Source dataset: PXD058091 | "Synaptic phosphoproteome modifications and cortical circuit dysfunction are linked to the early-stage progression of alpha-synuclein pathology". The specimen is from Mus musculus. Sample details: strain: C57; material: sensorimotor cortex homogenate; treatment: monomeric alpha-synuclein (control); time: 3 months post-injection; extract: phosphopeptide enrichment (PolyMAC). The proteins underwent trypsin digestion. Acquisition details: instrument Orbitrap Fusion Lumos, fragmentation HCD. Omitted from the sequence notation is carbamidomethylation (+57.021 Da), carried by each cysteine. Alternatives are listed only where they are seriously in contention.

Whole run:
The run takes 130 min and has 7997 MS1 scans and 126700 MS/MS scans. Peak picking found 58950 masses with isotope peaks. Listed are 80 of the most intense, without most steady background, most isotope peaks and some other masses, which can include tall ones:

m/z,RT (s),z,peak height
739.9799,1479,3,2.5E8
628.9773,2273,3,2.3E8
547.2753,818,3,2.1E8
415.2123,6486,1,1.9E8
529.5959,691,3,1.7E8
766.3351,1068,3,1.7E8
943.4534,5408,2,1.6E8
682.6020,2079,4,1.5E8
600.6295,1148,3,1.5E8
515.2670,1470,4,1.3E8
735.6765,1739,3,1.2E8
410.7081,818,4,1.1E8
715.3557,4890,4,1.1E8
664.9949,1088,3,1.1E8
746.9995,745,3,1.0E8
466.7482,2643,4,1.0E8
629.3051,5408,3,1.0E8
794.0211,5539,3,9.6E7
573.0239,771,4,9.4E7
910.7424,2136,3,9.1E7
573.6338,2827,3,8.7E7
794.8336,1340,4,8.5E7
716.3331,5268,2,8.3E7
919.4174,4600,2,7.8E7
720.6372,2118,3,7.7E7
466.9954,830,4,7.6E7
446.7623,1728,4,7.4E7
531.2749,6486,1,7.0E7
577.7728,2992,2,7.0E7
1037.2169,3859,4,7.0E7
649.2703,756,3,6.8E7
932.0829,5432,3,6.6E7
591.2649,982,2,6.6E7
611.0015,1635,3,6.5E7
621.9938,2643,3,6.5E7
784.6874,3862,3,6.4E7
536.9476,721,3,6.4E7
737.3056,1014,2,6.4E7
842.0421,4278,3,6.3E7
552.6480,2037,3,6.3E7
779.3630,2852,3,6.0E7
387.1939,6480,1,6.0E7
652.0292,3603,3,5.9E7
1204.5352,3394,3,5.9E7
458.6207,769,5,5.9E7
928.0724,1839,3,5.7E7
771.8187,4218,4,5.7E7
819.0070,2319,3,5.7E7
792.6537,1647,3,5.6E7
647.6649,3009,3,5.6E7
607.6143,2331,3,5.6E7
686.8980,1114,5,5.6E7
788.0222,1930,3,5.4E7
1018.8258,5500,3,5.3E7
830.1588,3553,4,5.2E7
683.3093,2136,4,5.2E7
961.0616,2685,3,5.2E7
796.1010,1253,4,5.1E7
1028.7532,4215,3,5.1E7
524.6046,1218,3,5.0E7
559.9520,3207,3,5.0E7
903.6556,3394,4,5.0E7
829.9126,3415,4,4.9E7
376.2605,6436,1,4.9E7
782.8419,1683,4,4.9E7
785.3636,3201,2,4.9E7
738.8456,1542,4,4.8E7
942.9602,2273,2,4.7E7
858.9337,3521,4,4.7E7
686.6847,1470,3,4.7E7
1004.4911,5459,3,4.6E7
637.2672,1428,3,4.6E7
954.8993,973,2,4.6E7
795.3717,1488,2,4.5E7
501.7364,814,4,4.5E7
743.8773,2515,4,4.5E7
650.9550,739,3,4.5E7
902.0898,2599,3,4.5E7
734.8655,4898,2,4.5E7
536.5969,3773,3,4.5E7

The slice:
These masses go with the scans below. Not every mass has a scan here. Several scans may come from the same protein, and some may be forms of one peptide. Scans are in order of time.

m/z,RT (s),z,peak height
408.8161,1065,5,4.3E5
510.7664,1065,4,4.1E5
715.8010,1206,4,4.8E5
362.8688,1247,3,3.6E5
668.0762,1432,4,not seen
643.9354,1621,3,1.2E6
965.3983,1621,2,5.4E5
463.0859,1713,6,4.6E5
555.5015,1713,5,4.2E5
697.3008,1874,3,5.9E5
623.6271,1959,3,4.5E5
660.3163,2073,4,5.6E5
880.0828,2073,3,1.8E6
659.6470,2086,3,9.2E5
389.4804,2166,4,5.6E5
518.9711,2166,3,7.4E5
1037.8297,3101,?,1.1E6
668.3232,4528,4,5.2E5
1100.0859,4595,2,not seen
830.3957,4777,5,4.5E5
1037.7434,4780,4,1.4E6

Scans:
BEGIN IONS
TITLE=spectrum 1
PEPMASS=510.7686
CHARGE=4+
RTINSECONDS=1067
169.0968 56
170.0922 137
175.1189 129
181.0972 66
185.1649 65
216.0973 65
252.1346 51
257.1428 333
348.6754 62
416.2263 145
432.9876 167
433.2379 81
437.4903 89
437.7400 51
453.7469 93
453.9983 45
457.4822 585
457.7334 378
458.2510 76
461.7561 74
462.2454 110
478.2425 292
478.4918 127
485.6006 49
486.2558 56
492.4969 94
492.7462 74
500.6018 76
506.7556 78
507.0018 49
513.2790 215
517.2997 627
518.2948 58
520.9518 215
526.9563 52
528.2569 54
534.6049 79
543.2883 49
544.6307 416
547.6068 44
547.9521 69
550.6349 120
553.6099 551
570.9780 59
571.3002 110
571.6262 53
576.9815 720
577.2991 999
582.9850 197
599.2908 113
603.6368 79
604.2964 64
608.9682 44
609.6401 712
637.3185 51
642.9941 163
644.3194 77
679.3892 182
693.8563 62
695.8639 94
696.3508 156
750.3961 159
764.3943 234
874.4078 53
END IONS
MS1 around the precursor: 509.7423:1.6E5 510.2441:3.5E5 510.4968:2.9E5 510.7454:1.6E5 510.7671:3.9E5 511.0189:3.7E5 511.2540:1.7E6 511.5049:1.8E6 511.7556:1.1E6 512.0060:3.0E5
First choice: LVEEDRIGRAHGGHPGSPR (prob. 90%)
Peak annotations: 175.1189 [y1], 185.1649 [a2], 257.1428 [y5++], 416.2263 [y4], 457.7334 [y17++++], 485.6006 [y14+++], 513.2790 [y5], 642.9941 [y18+++], 695.8639 [b13++]

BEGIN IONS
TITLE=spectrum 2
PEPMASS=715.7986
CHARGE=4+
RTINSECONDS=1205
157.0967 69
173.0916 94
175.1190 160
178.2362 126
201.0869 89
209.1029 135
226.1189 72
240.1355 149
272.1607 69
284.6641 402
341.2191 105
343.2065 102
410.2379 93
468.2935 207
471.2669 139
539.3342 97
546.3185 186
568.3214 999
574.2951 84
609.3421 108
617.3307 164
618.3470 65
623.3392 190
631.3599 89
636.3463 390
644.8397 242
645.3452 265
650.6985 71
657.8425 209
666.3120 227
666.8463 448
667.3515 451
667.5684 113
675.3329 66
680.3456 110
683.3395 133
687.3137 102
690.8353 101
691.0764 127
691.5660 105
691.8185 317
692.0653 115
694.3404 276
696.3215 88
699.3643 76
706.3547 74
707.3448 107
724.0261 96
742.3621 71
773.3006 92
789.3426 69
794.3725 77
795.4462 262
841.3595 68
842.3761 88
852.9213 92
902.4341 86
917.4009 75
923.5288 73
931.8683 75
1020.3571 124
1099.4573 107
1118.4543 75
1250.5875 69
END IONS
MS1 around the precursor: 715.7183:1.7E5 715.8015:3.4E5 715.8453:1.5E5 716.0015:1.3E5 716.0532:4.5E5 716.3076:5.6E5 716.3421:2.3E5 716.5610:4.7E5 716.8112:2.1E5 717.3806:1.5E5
First choice: AHTESCSCSLQQS(ph)PHADNTTPGAPAR (prob. 70%); AHTESCSCSLQQSPHADNTT(ph)PGAPAR (prob. 10%); AHTESCSCSLQQSPHADNT(ph)TPGAPAR (prob. 5%)
The fragments leave the site open.
Peak annotations (best match): 175.1190 [y1], 209.1029 [b2], 226.1189 [int PGA], 240.1355 [int APA], 284.6641 [y6++], 343.2065 [y3], 471.2669 [y5], 568.3214 [y6], 773.3006 [b7], 1020.3571 [b9]

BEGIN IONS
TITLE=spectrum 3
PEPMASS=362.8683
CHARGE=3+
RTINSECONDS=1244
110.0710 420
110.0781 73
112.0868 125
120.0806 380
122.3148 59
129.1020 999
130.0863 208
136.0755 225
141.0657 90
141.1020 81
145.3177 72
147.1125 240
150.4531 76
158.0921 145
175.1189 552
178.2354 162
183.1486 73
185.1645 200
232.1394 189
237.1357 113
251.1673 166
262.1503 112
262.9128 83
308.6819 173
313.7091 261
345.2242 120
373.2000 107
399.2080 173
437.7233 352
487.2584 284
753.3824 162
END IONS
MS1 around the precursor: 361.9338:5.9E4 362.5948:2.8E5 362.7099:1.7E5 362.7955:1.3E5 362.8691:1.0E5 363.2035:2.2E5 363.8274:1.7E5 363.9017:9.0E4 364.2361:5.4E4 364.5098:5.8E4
First choice: LVEEDRIGR (prob. 99%)
Peak annotations: 112.0868 [immonium R-NH3], 158.0921 [y1-NH3], 175.1189 [y1], 185.1645 [a2], 232.1394 [y2], 251.1673 [y4++], 308.6819 [y5++], 345.2242 [y3], 373.2000 [y6++], 437.7233 [y7++], 487.2584 [y8++]

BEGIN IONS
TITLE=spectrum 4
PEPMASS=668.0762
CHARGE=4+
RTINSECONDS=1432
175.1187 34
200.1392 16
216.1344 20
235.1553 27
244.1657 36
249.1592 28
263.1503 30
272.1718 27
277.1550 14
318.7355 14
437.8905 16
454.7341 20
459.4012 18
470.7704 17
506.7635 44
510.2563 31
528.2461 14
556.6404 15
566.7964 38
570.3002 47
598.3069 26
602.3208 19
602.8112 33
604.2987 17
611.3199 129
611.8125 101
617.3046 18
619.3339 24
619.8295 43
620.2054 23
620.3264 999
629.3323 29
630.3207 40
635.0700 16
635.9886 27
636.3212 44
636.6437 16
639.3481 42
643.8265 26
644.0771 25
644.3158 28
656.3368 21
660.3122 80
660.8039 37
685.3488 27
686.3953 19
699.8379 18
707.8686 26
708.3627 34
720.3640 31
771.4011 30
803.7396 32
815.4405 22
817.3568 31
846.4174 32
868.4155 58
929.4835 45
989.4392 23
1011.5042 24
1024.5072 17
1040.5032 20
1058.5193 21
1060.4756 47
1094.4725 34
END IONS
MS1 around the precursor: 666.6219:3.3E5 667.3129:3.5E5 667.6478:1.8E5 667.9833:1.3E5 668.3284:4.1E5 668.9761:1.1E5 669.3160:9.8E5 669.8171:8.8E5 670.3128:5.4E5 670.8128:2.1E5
First choice: GSLS(ph)RHPSSQLAGPGVEGGEGTQKPR (prob. 45%); GS(ph)LSRHPSSQLAGPGVEGGEGTQKPR (prob. 35%); GSLSRHPSS(ph)QLAGPGVEGGEGTQKPR (prob. 10%); GSLSRHPS(ph)SQLAGPGVEGGEGTQKPR (prob. 10%)
The fragments leave the site open.
Peak annotations (best match): 175.1187 [y1], 272.1718 [y2], 437.8905 [y13+++], 510.2563 [b10-H3PO4++], 566.7964 [b11-H3PO4++], 570.3002 [y11-H2O++], 602.3208 [b12-H3PO4++], 620.3264 [b6-H3PO4], 656.3368 [y13++], 686.3953 [y6], 707.8686 [b15-H3PO4++], 720.3640 [y15++], 815.4405 [y7], 929.4835 [y9], 989.4392 [b9], 1040.5032 [y10-H2O], 1058.5193 [y10]

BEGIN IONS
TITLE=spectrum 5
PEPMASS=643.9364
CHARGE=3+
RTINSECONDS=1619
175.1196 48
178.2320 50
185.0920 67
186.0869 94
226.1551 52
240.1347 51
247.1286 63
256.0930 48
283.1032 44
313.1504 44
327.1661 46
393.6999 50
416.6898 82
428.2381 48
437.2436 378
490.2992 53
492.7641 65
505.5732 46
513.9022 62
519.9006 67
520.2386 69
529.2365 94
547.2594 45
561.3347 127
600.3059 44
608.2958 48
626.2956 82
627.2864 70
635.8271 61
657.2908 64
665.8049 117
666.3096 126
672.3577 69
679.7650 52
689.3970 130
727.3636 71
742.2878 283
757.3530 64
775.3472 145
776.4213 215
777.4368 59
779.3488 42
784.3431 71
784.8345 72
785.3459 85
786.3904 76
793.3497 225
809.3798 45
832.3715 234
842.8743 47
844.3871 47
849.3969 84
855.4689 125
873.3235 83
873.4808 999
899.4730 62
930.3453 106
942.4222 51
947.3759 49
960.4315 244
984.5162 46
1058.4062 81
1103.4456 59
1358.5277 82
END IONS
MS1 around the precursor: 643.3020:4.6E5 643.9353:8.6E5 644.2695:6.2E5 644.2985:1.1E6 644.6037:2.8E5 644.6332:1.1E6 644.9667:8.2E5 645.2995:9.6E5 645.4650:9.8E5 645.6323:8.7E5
First choice: VKGSNYHLSDNDAS(ph)DVE (prob. 85%)
Peak annotations: 247.1286 [y2], 393.6999 [b7++], 608.2958 [b11++], 657.2908 [b12-NH3++], 665.8049 [b12++], 666.3096 [b12++ isotope], 784.8345 [b14++], 786.3904 [b7], 793.3497 [b15-H3PO4++], 842.8743 [b16-H3PO4++], 899.4730 [b8]

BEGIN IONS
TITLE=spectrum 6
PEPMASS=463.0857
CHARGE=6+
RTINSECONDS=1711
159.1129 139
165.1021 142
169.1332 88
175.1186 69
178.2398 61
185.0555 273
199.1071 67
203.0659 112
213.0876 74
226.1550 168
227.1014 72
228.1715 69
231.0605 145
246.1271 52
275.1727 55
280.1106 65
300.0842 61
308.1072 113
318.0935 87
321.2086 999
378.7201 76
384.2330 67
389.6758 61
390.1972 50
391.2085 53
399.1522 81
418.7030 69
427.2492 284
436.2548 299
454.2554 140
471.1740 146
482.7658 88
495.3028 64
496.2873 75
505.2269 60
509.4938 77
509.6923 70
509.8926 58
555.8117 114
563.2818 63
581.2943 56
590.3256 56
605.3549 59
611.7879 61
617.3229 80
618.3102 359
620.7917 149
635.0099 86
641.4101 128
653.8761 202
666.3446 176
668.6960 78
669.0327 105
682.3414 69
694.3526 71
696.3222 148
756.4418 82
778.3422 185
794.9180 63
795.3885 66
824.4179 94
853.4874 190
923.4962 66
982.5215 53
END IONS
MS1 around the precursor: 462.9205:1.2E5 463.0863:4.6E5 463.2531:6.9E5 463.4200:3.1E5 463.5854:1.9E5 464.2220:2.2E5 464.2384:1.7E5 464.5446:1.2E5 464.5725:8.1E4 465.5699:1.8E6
First choice: DDSVKPKPEEDVKPVKEPDIRPQK (prob. 99%)
Peak annotations: 199.1071 [int PE-CO], 203.0659 [a2], 213.0876 [int PD], 226.1550 [int KP], 227.1014 [int PE], 228.1715 [int VK], 231.0605 [b2], 275.1727 [y2], 300.0842 [b3-H2O], 318.0935 [b3], 321.2086 [y5++], 378.7201 [y6++], 399.1522 [b4-H2O], 427.2492 [y7++], 436.2548 [y11+++], 471.1740 [int PEED], 482.7658 [y8-H2O++], 495.3028 [int IRPQ], 555.8117 [y9++], 563.2818 [b10++], 581.2943 [int PKPEE], 605.3549 [y10++], 611.7879 [b11-H2O++], 620.7917 [b11++], 641.4101 [y5], 653.8761 [y11++], 666.3446 [int PVKEPD], 668.6960 [y17+++], 669.0327 [y17+++ isotope], 696.3222 [int PKPEED], 756.4418 [y6], 853.4874 [y7], 982.5215 [y8]

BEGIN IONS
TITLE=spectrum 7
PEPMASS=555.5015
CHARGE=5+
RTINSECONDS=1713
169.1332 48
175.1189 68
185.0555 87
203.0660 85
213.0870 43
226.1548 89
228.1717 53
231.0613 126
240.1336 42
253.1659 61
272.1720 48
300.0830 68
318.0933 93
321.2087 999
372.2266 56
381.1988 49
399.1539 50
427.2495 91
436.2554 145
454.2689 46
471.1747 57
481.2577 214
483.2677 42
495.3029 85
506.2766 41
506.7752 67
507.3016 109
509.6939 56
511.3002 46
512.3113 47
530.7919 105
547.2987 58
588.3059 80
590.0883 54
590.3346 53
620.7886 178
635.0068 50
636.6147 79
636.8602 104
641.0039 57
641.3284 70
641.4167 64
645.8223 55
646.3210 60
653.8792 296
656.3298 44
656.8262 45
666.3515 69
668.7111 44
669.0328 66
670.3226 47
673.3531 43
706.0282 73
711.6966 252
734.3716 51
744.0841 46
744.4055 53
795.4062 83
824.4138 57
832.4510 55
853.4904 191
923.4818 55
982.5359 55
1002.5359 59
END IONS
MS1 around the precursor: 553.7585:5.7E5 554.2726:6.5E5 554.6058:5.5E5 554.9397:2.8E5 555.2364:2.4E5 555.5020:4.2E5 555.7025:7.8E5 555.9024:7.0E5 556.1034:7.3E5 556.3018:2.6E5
Same neutral mass as scan 6, at another charge and at about the same time. Recurring here: scan 6's b11++, y5, y5++, y7, y7++, y8, y11++ and y11+++.
First choice: DDSVKPKPEEDVKPVKEPDIRPQK (prob. 90%)
Peak annotations: 203.0660 [a2], 213.0870 [int PD], 226.1548 [int KP], 228.1717 [int VK], 231.0613 [b2], 300.0830 [b3-H2O], 318.0933 [b3], 321.2087 [y5++], 372.2266 [y3], 399.1539 [b4-H2O], 427.2495 [y7++], 436.2554 [y11+++], 454.2689 [int PVKE], 471.1747 [int PEED], 495.3029 [int IRPQ], 511.3002 [y4-NH3], 620.7886 [b11++], 641.0039 [b17+++], 641.4167 [y5], 653.8792 [y11++], 666.3515 [int PVKEPD], 670.3226 [b12++], 673.3531 [b18+++], 711.6966 [b19+++], 734.3716 [b13++], 853.4904 [y7], 982.5359 [y8], 1002.5359 [y17++]

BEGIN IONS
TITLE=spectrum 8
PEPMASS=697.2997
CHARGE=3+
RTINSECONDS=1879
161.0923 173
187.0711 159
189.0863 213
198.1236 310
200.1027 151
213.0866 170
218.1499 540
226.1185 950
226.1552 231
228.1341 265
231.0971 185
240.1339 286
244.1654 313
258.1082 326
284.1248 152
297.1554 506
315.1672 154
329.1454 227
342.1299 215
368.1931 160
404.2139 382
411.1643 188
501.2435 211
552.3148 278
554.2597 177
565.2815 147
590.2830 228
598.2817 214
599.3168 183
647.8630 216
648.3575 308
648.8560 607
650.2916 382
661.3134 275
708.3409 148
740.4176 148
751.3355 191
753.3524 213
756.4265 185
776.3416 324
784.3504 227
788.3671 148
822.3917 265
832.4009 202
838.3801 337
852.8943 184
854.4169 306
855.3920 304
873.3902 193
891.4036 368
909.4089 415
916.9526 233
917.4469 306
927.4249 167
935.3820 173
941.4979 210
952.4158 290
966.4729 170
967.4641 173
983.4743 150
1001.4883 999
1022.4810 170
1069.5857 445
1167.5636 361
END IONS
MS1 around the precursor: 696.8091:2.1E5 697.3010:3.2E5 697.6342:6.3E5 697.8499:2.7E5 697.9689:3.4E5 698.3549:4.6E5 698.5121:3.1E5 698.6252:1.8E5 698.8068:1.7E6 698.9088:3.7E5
First choice: STPSHGSVSSLNSTGS(ph)LS(ph)PK (prob. 90%); STPSHGSVSSLNST(ph)GSLS(ph)PK (prob. 5%)
The fragments leave the site open.
Peak annotations (best match): 161.0923 [a2], 189.0863 [b2], 226.1552 [y2-H2O], 244.1654 [y2], 284.1248 [b6++], 411.1643 [y3], 650.2916 [y6-H3PO4], 751.3355 [y7-H3PO4], 753.3524 [b8], 838.3801 [y8-H3PO4], 909.4089 [b10-H2O], 927.4249 [b10], 952.4158 [y9-H3PO4], 1022.4810 [b11-H2O]

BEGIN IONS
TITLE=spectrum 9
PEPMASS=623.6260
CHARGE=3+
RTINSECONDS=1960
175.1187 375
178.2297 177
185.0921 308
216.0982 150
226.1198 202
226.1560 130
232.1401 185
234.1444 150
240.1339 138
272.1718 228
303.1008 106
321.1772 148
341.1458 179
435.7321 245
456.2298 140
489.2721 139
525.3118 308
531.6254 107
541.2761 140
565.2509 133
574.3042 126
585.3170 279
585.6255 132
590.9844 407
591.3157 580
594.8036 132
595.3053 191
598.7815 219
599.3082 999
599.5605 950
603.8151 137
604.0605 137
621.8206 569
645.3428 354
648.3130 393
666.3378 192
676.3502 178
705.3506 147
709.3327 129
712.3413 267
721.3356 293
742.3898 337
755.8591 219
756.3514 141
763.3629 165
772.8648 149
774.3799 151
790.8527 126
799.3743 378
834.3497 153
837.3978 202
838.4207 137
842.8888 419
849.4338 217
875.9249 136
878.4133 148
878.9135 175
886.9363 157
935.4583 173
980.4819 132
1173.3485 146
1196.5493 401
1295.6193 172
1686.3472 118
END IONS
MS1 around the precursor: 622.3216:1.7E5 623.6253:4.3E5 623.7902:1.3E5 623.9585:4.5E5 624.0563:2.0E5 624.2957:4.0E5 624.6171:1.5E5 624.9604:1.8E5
First choice: (ac)-AASSSQVSEMKGVEDSSK (prob. 99%)
Peak annotations: 185.0921 [b2], 234.1444 [y2], 321.1772 [y3], 341.1458 [b4-H2O], 565.2509 [y5], 598.7815 [y11++], 648.3130 [y12++], 712.3413 [y13++], 721.3356 [y7], 755.8591 [y14++], 790.8527 [y15-NH3++], 799.3743 [y15++], 842.8888 [y16++], 849.4338 [y8], 878.4133 [y17++], 878.9135 [y17++ isotope], 980.4819 [y9], 1196.5493 [y11], 1295.6193 [y12]

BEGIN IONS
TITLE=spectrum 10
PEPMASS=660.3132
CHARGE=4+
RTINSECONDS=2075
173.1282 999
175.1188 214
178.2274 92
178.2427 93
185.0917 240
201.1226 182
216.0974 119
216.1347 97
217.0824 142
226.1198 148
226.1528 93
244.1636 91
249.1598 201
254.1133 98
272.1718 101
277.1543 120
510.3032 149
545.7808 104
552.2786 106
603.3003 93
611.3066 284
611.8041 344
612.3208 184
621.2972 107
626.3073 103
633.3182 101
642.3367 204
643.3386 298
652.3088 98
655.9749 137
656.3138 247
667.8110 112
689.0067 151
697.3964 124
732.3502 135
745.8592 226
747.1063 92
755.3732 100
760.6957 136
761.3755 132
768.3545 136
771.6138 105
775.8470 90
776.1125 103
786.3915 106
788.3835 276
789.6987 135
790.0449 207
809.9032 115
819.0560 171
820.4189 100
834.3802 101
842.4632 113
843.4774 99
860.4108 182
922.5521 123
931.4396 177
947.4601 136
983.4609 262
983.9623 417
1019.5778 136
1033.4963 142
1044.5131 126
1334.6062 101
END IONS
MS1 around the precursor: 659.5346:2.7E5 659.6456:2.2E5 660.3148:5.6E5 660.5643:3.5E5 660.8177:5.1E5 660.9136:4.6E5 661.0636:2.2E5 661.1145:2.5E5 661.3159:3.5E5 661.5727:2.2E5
Relative to scan 9, this peptide measures about 769.37 Da heavier. Recurring here: scan 9's b2. Shifted by that mass, divided by the ion's charge: that scan's y5 to 1334.6062 (y12 here), y11++ to 983.4609 (y18++ here).
First choice: (ac)-AASSSQVSEMKGVEDSSKTQTEGPR (prob. 99%)
Peak annotations: 175.1188 [y1], 185.0917 [b2], 254.1133 [b3-H2O], 272.1718 [y2], 545.7808 [y10++], 603.3003 [y11++], 655.9749 [y18+++], 656.3138 [y18+++ isotope], 667.8110 [y12++], 689.0067 [y19+++], 745.8592 [y14++], 760.6957 [y21+++], 788.3835 [y7], 789.6987 [b23+++], 809.9032 [y15++], 931.4396 [y17-NH3++], 983.4609 [y18++], 983.9623 [y18++ isotope], 1334.6062 [y12]

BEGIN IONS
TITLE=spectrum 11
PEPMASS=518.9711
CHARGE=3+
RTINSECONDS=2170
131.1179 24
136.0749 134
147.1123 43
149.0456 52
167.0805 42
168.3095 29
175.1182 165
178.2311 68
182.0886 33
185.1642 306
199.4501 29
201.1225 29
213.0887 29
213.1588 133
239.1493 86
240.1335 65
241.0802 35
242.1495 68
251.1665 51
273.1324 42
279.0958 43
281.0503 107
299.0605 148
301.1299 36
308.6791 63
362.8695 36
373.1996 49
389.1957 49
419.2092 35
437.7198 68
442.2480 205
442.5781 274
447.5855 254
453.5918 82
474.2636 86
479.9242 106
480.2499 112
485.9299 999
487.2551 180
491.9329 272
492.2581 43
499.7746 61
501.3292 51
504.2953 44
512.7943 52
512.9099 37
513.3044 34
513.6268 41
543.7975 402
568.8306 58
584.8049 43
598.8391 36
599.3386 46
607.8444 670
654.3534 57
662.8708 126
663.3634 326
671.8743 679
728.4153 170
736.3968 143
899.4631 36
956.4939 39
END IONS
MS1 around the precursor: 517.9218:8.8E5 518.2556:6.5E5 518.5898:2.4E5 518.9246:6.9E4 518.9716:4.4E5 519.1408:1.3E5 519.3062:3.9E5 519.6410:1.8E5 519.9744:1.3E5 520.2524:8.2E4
Against scan 3, this peptide measures about 468.31 Da heavier. Recurring here: scan 3's y1, y4++, y5++, y6++, y7++ and y8++.
First choice: VLQKLVEEDRIGR (prob. 99%)
Peak annotations: 175.1182 [y1], 185.1642 [a2], 213.1588 [b2], 242.1495 [int LQ], 251.1665 [y4++], 308.6791 [y5++], 373.1996 [y6++], 437.7198 [y7++], 487.2551 [y8++], 501.3292 [y4], 543.7975 [y9++], 598.8391 [y10-H2O++], 599.3386 [y10-H2O++ isotope], 607.8444 [y10++], 662.8708 [y11-H2O++], 663.3634 [y11-NH3++], 671.8743 [y11++], 728.4153 [y12++]

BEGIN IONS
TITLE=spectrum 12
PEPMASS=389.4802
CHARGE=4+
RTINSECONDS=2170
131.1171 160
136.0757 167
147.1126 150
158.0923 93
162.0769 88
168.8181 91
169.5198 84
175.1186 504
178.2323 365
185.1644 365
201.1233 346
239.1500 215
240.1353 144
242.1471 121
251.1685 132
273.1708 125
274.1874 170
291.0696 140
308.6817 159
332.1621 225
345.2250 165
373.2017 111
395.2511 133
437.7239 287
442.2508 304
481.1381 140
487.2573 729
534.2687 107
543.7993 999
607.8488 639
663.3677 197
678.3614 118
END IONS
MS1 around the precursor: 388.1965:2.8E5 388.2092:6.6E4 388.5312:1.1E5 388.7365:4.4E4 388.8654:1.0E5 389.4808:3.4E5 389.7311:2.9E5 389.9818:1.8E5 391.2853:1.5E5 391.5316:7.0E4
Same neutral mass as scan 11, in a different charge state and at about the same time. Shared peaks include scan 11's y1, y4++, y5++, y6++, y7++, y8++, y9++ and y10++.
First choice: VLQKLVEEDRIGR (prob. 99%)
Peak annotations: 158.0923 [y1-NH3], 175.1186 [y1], 185.1644 [a2], 251.1685 [y4++], 308.6817 [y5++], 345.2250 [y3], 373.2017 [y6++], 437.7239 [y7++], 487.2573 [y8++], 543.7993 [y9++], 607.8488 [y10++], 663.3677 [y11-NH3++]

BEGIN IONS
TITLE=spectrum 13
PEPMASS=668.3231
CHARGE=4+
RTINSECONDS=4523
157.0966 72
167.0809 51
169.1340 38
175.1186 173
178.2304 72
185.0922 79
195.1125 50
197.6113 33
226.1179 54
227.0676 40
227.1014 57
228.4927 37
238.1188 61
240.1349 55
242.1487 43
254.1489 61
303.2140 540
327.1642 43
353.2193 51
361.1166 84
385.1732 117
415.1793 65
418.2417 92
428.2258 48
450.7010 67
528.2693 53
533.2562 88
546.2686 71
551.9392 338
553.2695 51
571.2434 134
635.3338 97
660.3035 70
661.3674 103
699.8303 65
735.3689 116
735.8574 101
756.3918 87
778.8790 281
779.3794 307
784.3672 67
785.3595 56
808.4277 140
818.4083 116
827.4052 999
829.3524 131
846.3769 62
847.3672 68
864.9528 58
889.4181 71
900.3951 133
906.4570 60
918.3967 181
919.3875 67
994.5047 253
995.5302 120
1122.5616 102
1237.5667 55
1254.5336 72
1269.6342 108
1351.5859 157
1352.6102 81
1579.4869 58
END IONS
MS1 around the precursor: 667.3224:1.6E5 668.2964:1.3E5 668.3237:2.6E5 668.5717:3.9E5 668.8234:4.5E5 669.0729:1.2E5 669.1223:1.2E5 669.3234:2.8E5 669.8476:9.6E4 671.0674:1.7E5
First choice: GTLQCEASAVPSAEFQWFKDDKR (prob. 99%)
Peak annotations: 157.0966 [int PS-CO], 167.0809 [int PS-H2O], 175.1186 [y1], 185.0922 [int PS], 242.1487 [int LQ], 254.1489 [b3-H2O], 303.2140 [y2], 361.1166 [int CEA], 385.1732 [int PSAE], 418.2417 [y3], 551.9392 [y13+++], 553.2695 [y8-NH3++], 635.3338 [y9++], 660.3035 [int PSAEFQ], 661.3674 [y5], 699.8303 [y10++], 735.3689 [y11++], 778.8790 [y12++], 779.3794 [y12++ isotope], 808.4277 [y6], 818.4083 [y13-H2O++], 827.4052 [y13++], 829.3524 [b8-H2O], 847.3672 [b8], 900.3951 [b9-H2O], 918.3967 [b9], 994.5047 [y7], 1122.5616 [y8], 1269.6342 [y9]

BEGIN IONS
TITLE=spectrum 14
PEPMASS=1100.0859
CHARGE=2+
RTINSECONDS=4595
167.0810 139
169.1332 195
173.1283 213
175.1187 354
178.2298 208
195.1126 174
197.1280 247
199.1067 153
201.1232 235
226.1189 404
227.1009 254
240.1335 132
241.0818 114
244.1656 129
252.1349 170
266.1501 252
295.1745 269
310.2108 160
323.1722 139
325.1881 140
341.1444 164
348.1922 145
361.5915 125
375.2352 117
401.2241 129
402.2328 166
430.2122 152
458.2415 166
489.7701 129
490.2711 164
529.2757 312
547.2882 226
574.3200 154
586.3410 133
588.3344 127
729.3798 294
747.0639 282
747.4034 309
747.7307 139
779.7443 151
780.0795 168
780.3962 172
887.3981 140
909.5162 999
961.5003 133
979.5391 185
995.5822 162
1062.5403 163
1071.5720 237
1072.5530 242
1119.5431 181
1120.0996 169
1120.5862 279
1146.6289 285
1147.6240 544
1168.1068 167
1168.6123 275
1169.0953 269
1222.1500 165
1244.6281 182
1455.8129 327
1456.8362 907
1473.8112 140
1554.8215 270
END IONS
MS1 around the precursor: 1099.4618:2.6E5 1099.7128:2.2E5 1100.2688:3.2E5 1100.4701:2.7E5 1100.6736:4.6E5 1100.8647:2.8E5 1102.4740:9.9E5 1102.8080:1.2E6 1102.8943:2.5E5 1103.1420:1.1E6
First choice: TVFAGAVPVLPAS(ph)PPPKDSLR (prob. 90%)
Peak annotations: 173.1283 [a2], 175.1187 [y1], 201.1232 [b2], 310.2108 [int PVL], 325.1881 [int GAVP], 348.1922 [b3], 375.2352 [y3], 458.2415 [b5-H2O], 529.2757 [b6-H2O], 547.2882 [b6], 909.5162 [y8], 1146.6289 [y11-H3PO4]

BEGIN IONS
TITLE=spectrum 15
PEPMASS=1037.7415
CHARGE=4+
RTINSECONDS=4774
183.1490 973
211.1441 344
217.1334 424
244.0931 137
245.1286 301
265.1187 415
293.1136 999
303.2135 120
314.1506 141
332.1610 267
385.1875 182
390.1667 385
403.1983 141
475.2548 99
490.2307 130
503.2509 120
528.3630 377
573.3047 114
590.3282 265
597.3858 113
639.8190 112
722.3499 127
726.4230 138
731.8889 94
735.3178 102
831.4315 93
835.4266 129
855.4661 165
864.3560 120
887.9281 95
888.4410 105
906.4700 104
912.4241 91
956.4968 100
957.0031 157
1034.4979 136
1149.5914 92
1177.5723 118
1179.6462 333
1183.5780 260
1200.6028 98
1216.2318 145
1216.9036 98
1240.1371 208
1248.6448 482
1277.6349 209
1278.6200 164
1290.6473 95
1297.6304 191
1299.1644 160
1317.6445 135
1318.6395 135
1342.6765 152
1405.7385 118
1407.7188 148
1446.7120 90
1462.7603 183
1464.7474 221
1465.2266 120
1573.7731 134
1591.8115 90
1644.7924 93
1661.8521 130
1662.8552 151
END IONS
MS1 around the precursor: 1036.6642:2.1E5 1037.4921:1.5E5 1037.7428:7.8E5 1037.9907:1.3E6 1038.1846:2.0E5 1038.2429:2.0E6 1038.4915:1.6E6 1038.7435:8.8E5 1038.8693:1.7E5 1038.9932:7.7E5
First choice: YEPIPFSASMNESTPTGITDHIAQGPEPNLEES(ph)PKRK (prob. 90%)
Peak annotations: 183.1490 [int PI-CO], 211.1441 [int PI], 217.1334 [int PF-CO], 244.0931 [int NE], 245.1286 [int PF], 265.1187 [a2], 293.1136 [b2], 303.2135 [y2], 314.1506 [int PFS-H2O], 332.1610 [int PFS], 390.1667 [b3], 403.1983 [int PFSA], 475.2548 [a4], 490.2307 [int PFSAS], 503.2509 [b4], 528.3630 [y4], 590.3282 [y10-H3PO4++], 597.3858 [y5-H3PO4], 726.4230 [y6-H3PO4], 731.8889 [y13-H3PO4++], 831.4315 [y15-H3PO4++], 855.4661 [y7-H3PO4], 1149.5914 [y21-H3PO4++], 1179.6462 [y10-H3PO4], 1248.6448 [y23-H3PO4++], 1277.6349 [y10], 1297.6304 [y23++], 1299.1644 [y24-H3PO4++], 1342.6765 [y25-H3PO4++], 1405.7385 [y12-H3PO4], 1462.7603 [y13-H3PO4], 1661.8521 [y15-H3PO4], 1662.8552 [y15-H3PO4 isotope]

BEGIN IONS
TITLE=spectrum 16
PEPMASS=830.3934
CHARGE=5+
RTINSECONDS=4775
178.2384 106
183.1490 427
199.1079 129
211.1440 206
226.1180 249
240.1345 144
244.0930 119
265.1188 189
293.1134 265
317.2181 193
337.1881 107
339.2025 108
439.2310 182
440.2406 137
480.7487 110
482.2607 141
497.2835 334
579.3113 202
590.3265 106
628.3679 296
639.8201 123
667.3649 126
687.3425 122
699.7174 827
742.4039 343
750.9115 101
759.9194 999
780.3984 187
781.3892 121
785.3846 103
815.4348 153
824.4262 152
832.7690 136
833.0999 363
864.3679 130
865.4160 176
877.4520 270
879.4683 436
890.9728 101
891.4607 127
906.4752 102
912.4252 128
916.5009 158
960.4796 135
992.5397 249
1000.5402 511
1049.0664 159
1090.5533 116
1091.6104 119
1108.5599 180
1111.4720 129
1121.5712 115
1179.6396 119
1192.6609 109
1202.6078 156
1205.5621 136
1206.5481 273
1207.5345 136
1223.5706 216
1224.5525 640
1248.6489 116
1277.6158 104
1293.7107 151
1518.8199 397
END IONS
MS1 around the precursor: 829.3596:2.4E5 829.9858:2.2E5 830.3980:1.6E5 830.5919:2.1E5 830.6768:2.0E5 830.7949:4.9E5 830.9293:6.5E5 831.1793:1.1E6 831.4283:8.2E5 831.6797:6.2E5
First choice: YEPIPFSASMNESTPTGITDHIAQGPEPNLEES(ph)PKRK (prob. 60%)
Peak annotations: 265.1188 [a2], 293.1134 [b2], 590.3265 [y10-H3PO4++], 780.3984 [y20+++], 865.4160 [y23+++], 1179.6396 [y10-H3PO4], 1248.6489 [y23-H3PO4++], 1277.6158 [y10]

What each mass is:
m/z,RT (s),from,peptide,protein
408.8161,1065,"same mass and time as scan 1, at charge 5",LVEEDRIGRAHGGHPGSPR,Prrt2
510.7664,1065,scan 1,LVEEDRIGRAHGGHPGSPR,Prrt2
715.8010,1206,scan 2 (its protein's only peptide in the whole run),AHTESCSCSLQQS(ph)PHADNTTPGAPAR (site uncertain),Pde5a (rests on one peptide)
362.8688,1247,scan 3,LVEEDRIGR,Prrt2
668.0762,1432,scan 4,GSLS(ph)RHPSSQLAGPGVEGGEGTQKPR (site uncertain),Prrt2
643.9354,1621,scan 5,VKGSNYHLSDNDAS(ph)DVE,Slc2a13
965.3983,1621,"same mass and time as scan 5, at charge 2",VKGSNYHLSDNDAS(ph)DVE,Slc2a13
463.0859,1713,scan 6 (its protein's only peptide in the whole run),DDSVKPKPEEDVKPVKEPDIRPQK,Brox (rests on one peptide)
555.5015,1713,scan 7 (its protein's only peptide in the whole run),DDSVKPKPEEDVKPVKEPDIRPQK,Brox (rests on one peptide)
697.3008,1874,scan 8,STPSHGSVSSLNSTGS(ph)LS(ph)PK (site uncertain),Eps15l1
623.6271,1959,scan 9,(ac)-AASSSQVSEMKGVEDSSK,Prrt2
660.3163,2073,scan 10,(ac)-AASSSQVSEMKGVEDSSKTQTEGPR,Prrt2
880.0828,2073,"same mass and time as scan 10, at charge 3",(ac)-AASSSQVSEMKGVEDSSKTQTEGPR,Prrt2
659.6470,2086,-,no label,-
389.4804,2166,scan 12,VLQKLVEEDRIGR,Prrt2
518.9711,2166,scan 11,VLQKLVEEDRIGR,Prrt2
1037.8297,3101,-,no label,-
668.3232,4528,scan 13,GTLQCEASAVPSAEFQWFKDDKR,Ntm
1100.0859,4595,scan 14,TVFAGAVPVLPAS(ph)PPPKDSLR,Eps15l1
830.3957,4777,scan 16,YEPIPFSASMNESTPTGITDHIAQGPEPNLEES(ph)PKRK (uncertain),"Ociad1, if the peptide is right"
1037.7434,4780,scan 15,YEPIPFSASMNESTPTGITDHIAQGPEPNLEES(ph)PKRK,Ociad1

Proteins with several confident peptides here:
- Scans 1, 3, 4, 9, 10, 11 and 12: 6 peptides of Proline-rich transmembrane protein 2 (Prrt2, E9PUL5). These scans cover residues 2-26 and 224-272 of its 346 residues.
- Scans 8 and 14: 2 peptides of Epidermal growth factor receptor substrate 15-like 1 (Eps15l1, Q60902). These scans cover residues 217-257 of its 907 residues.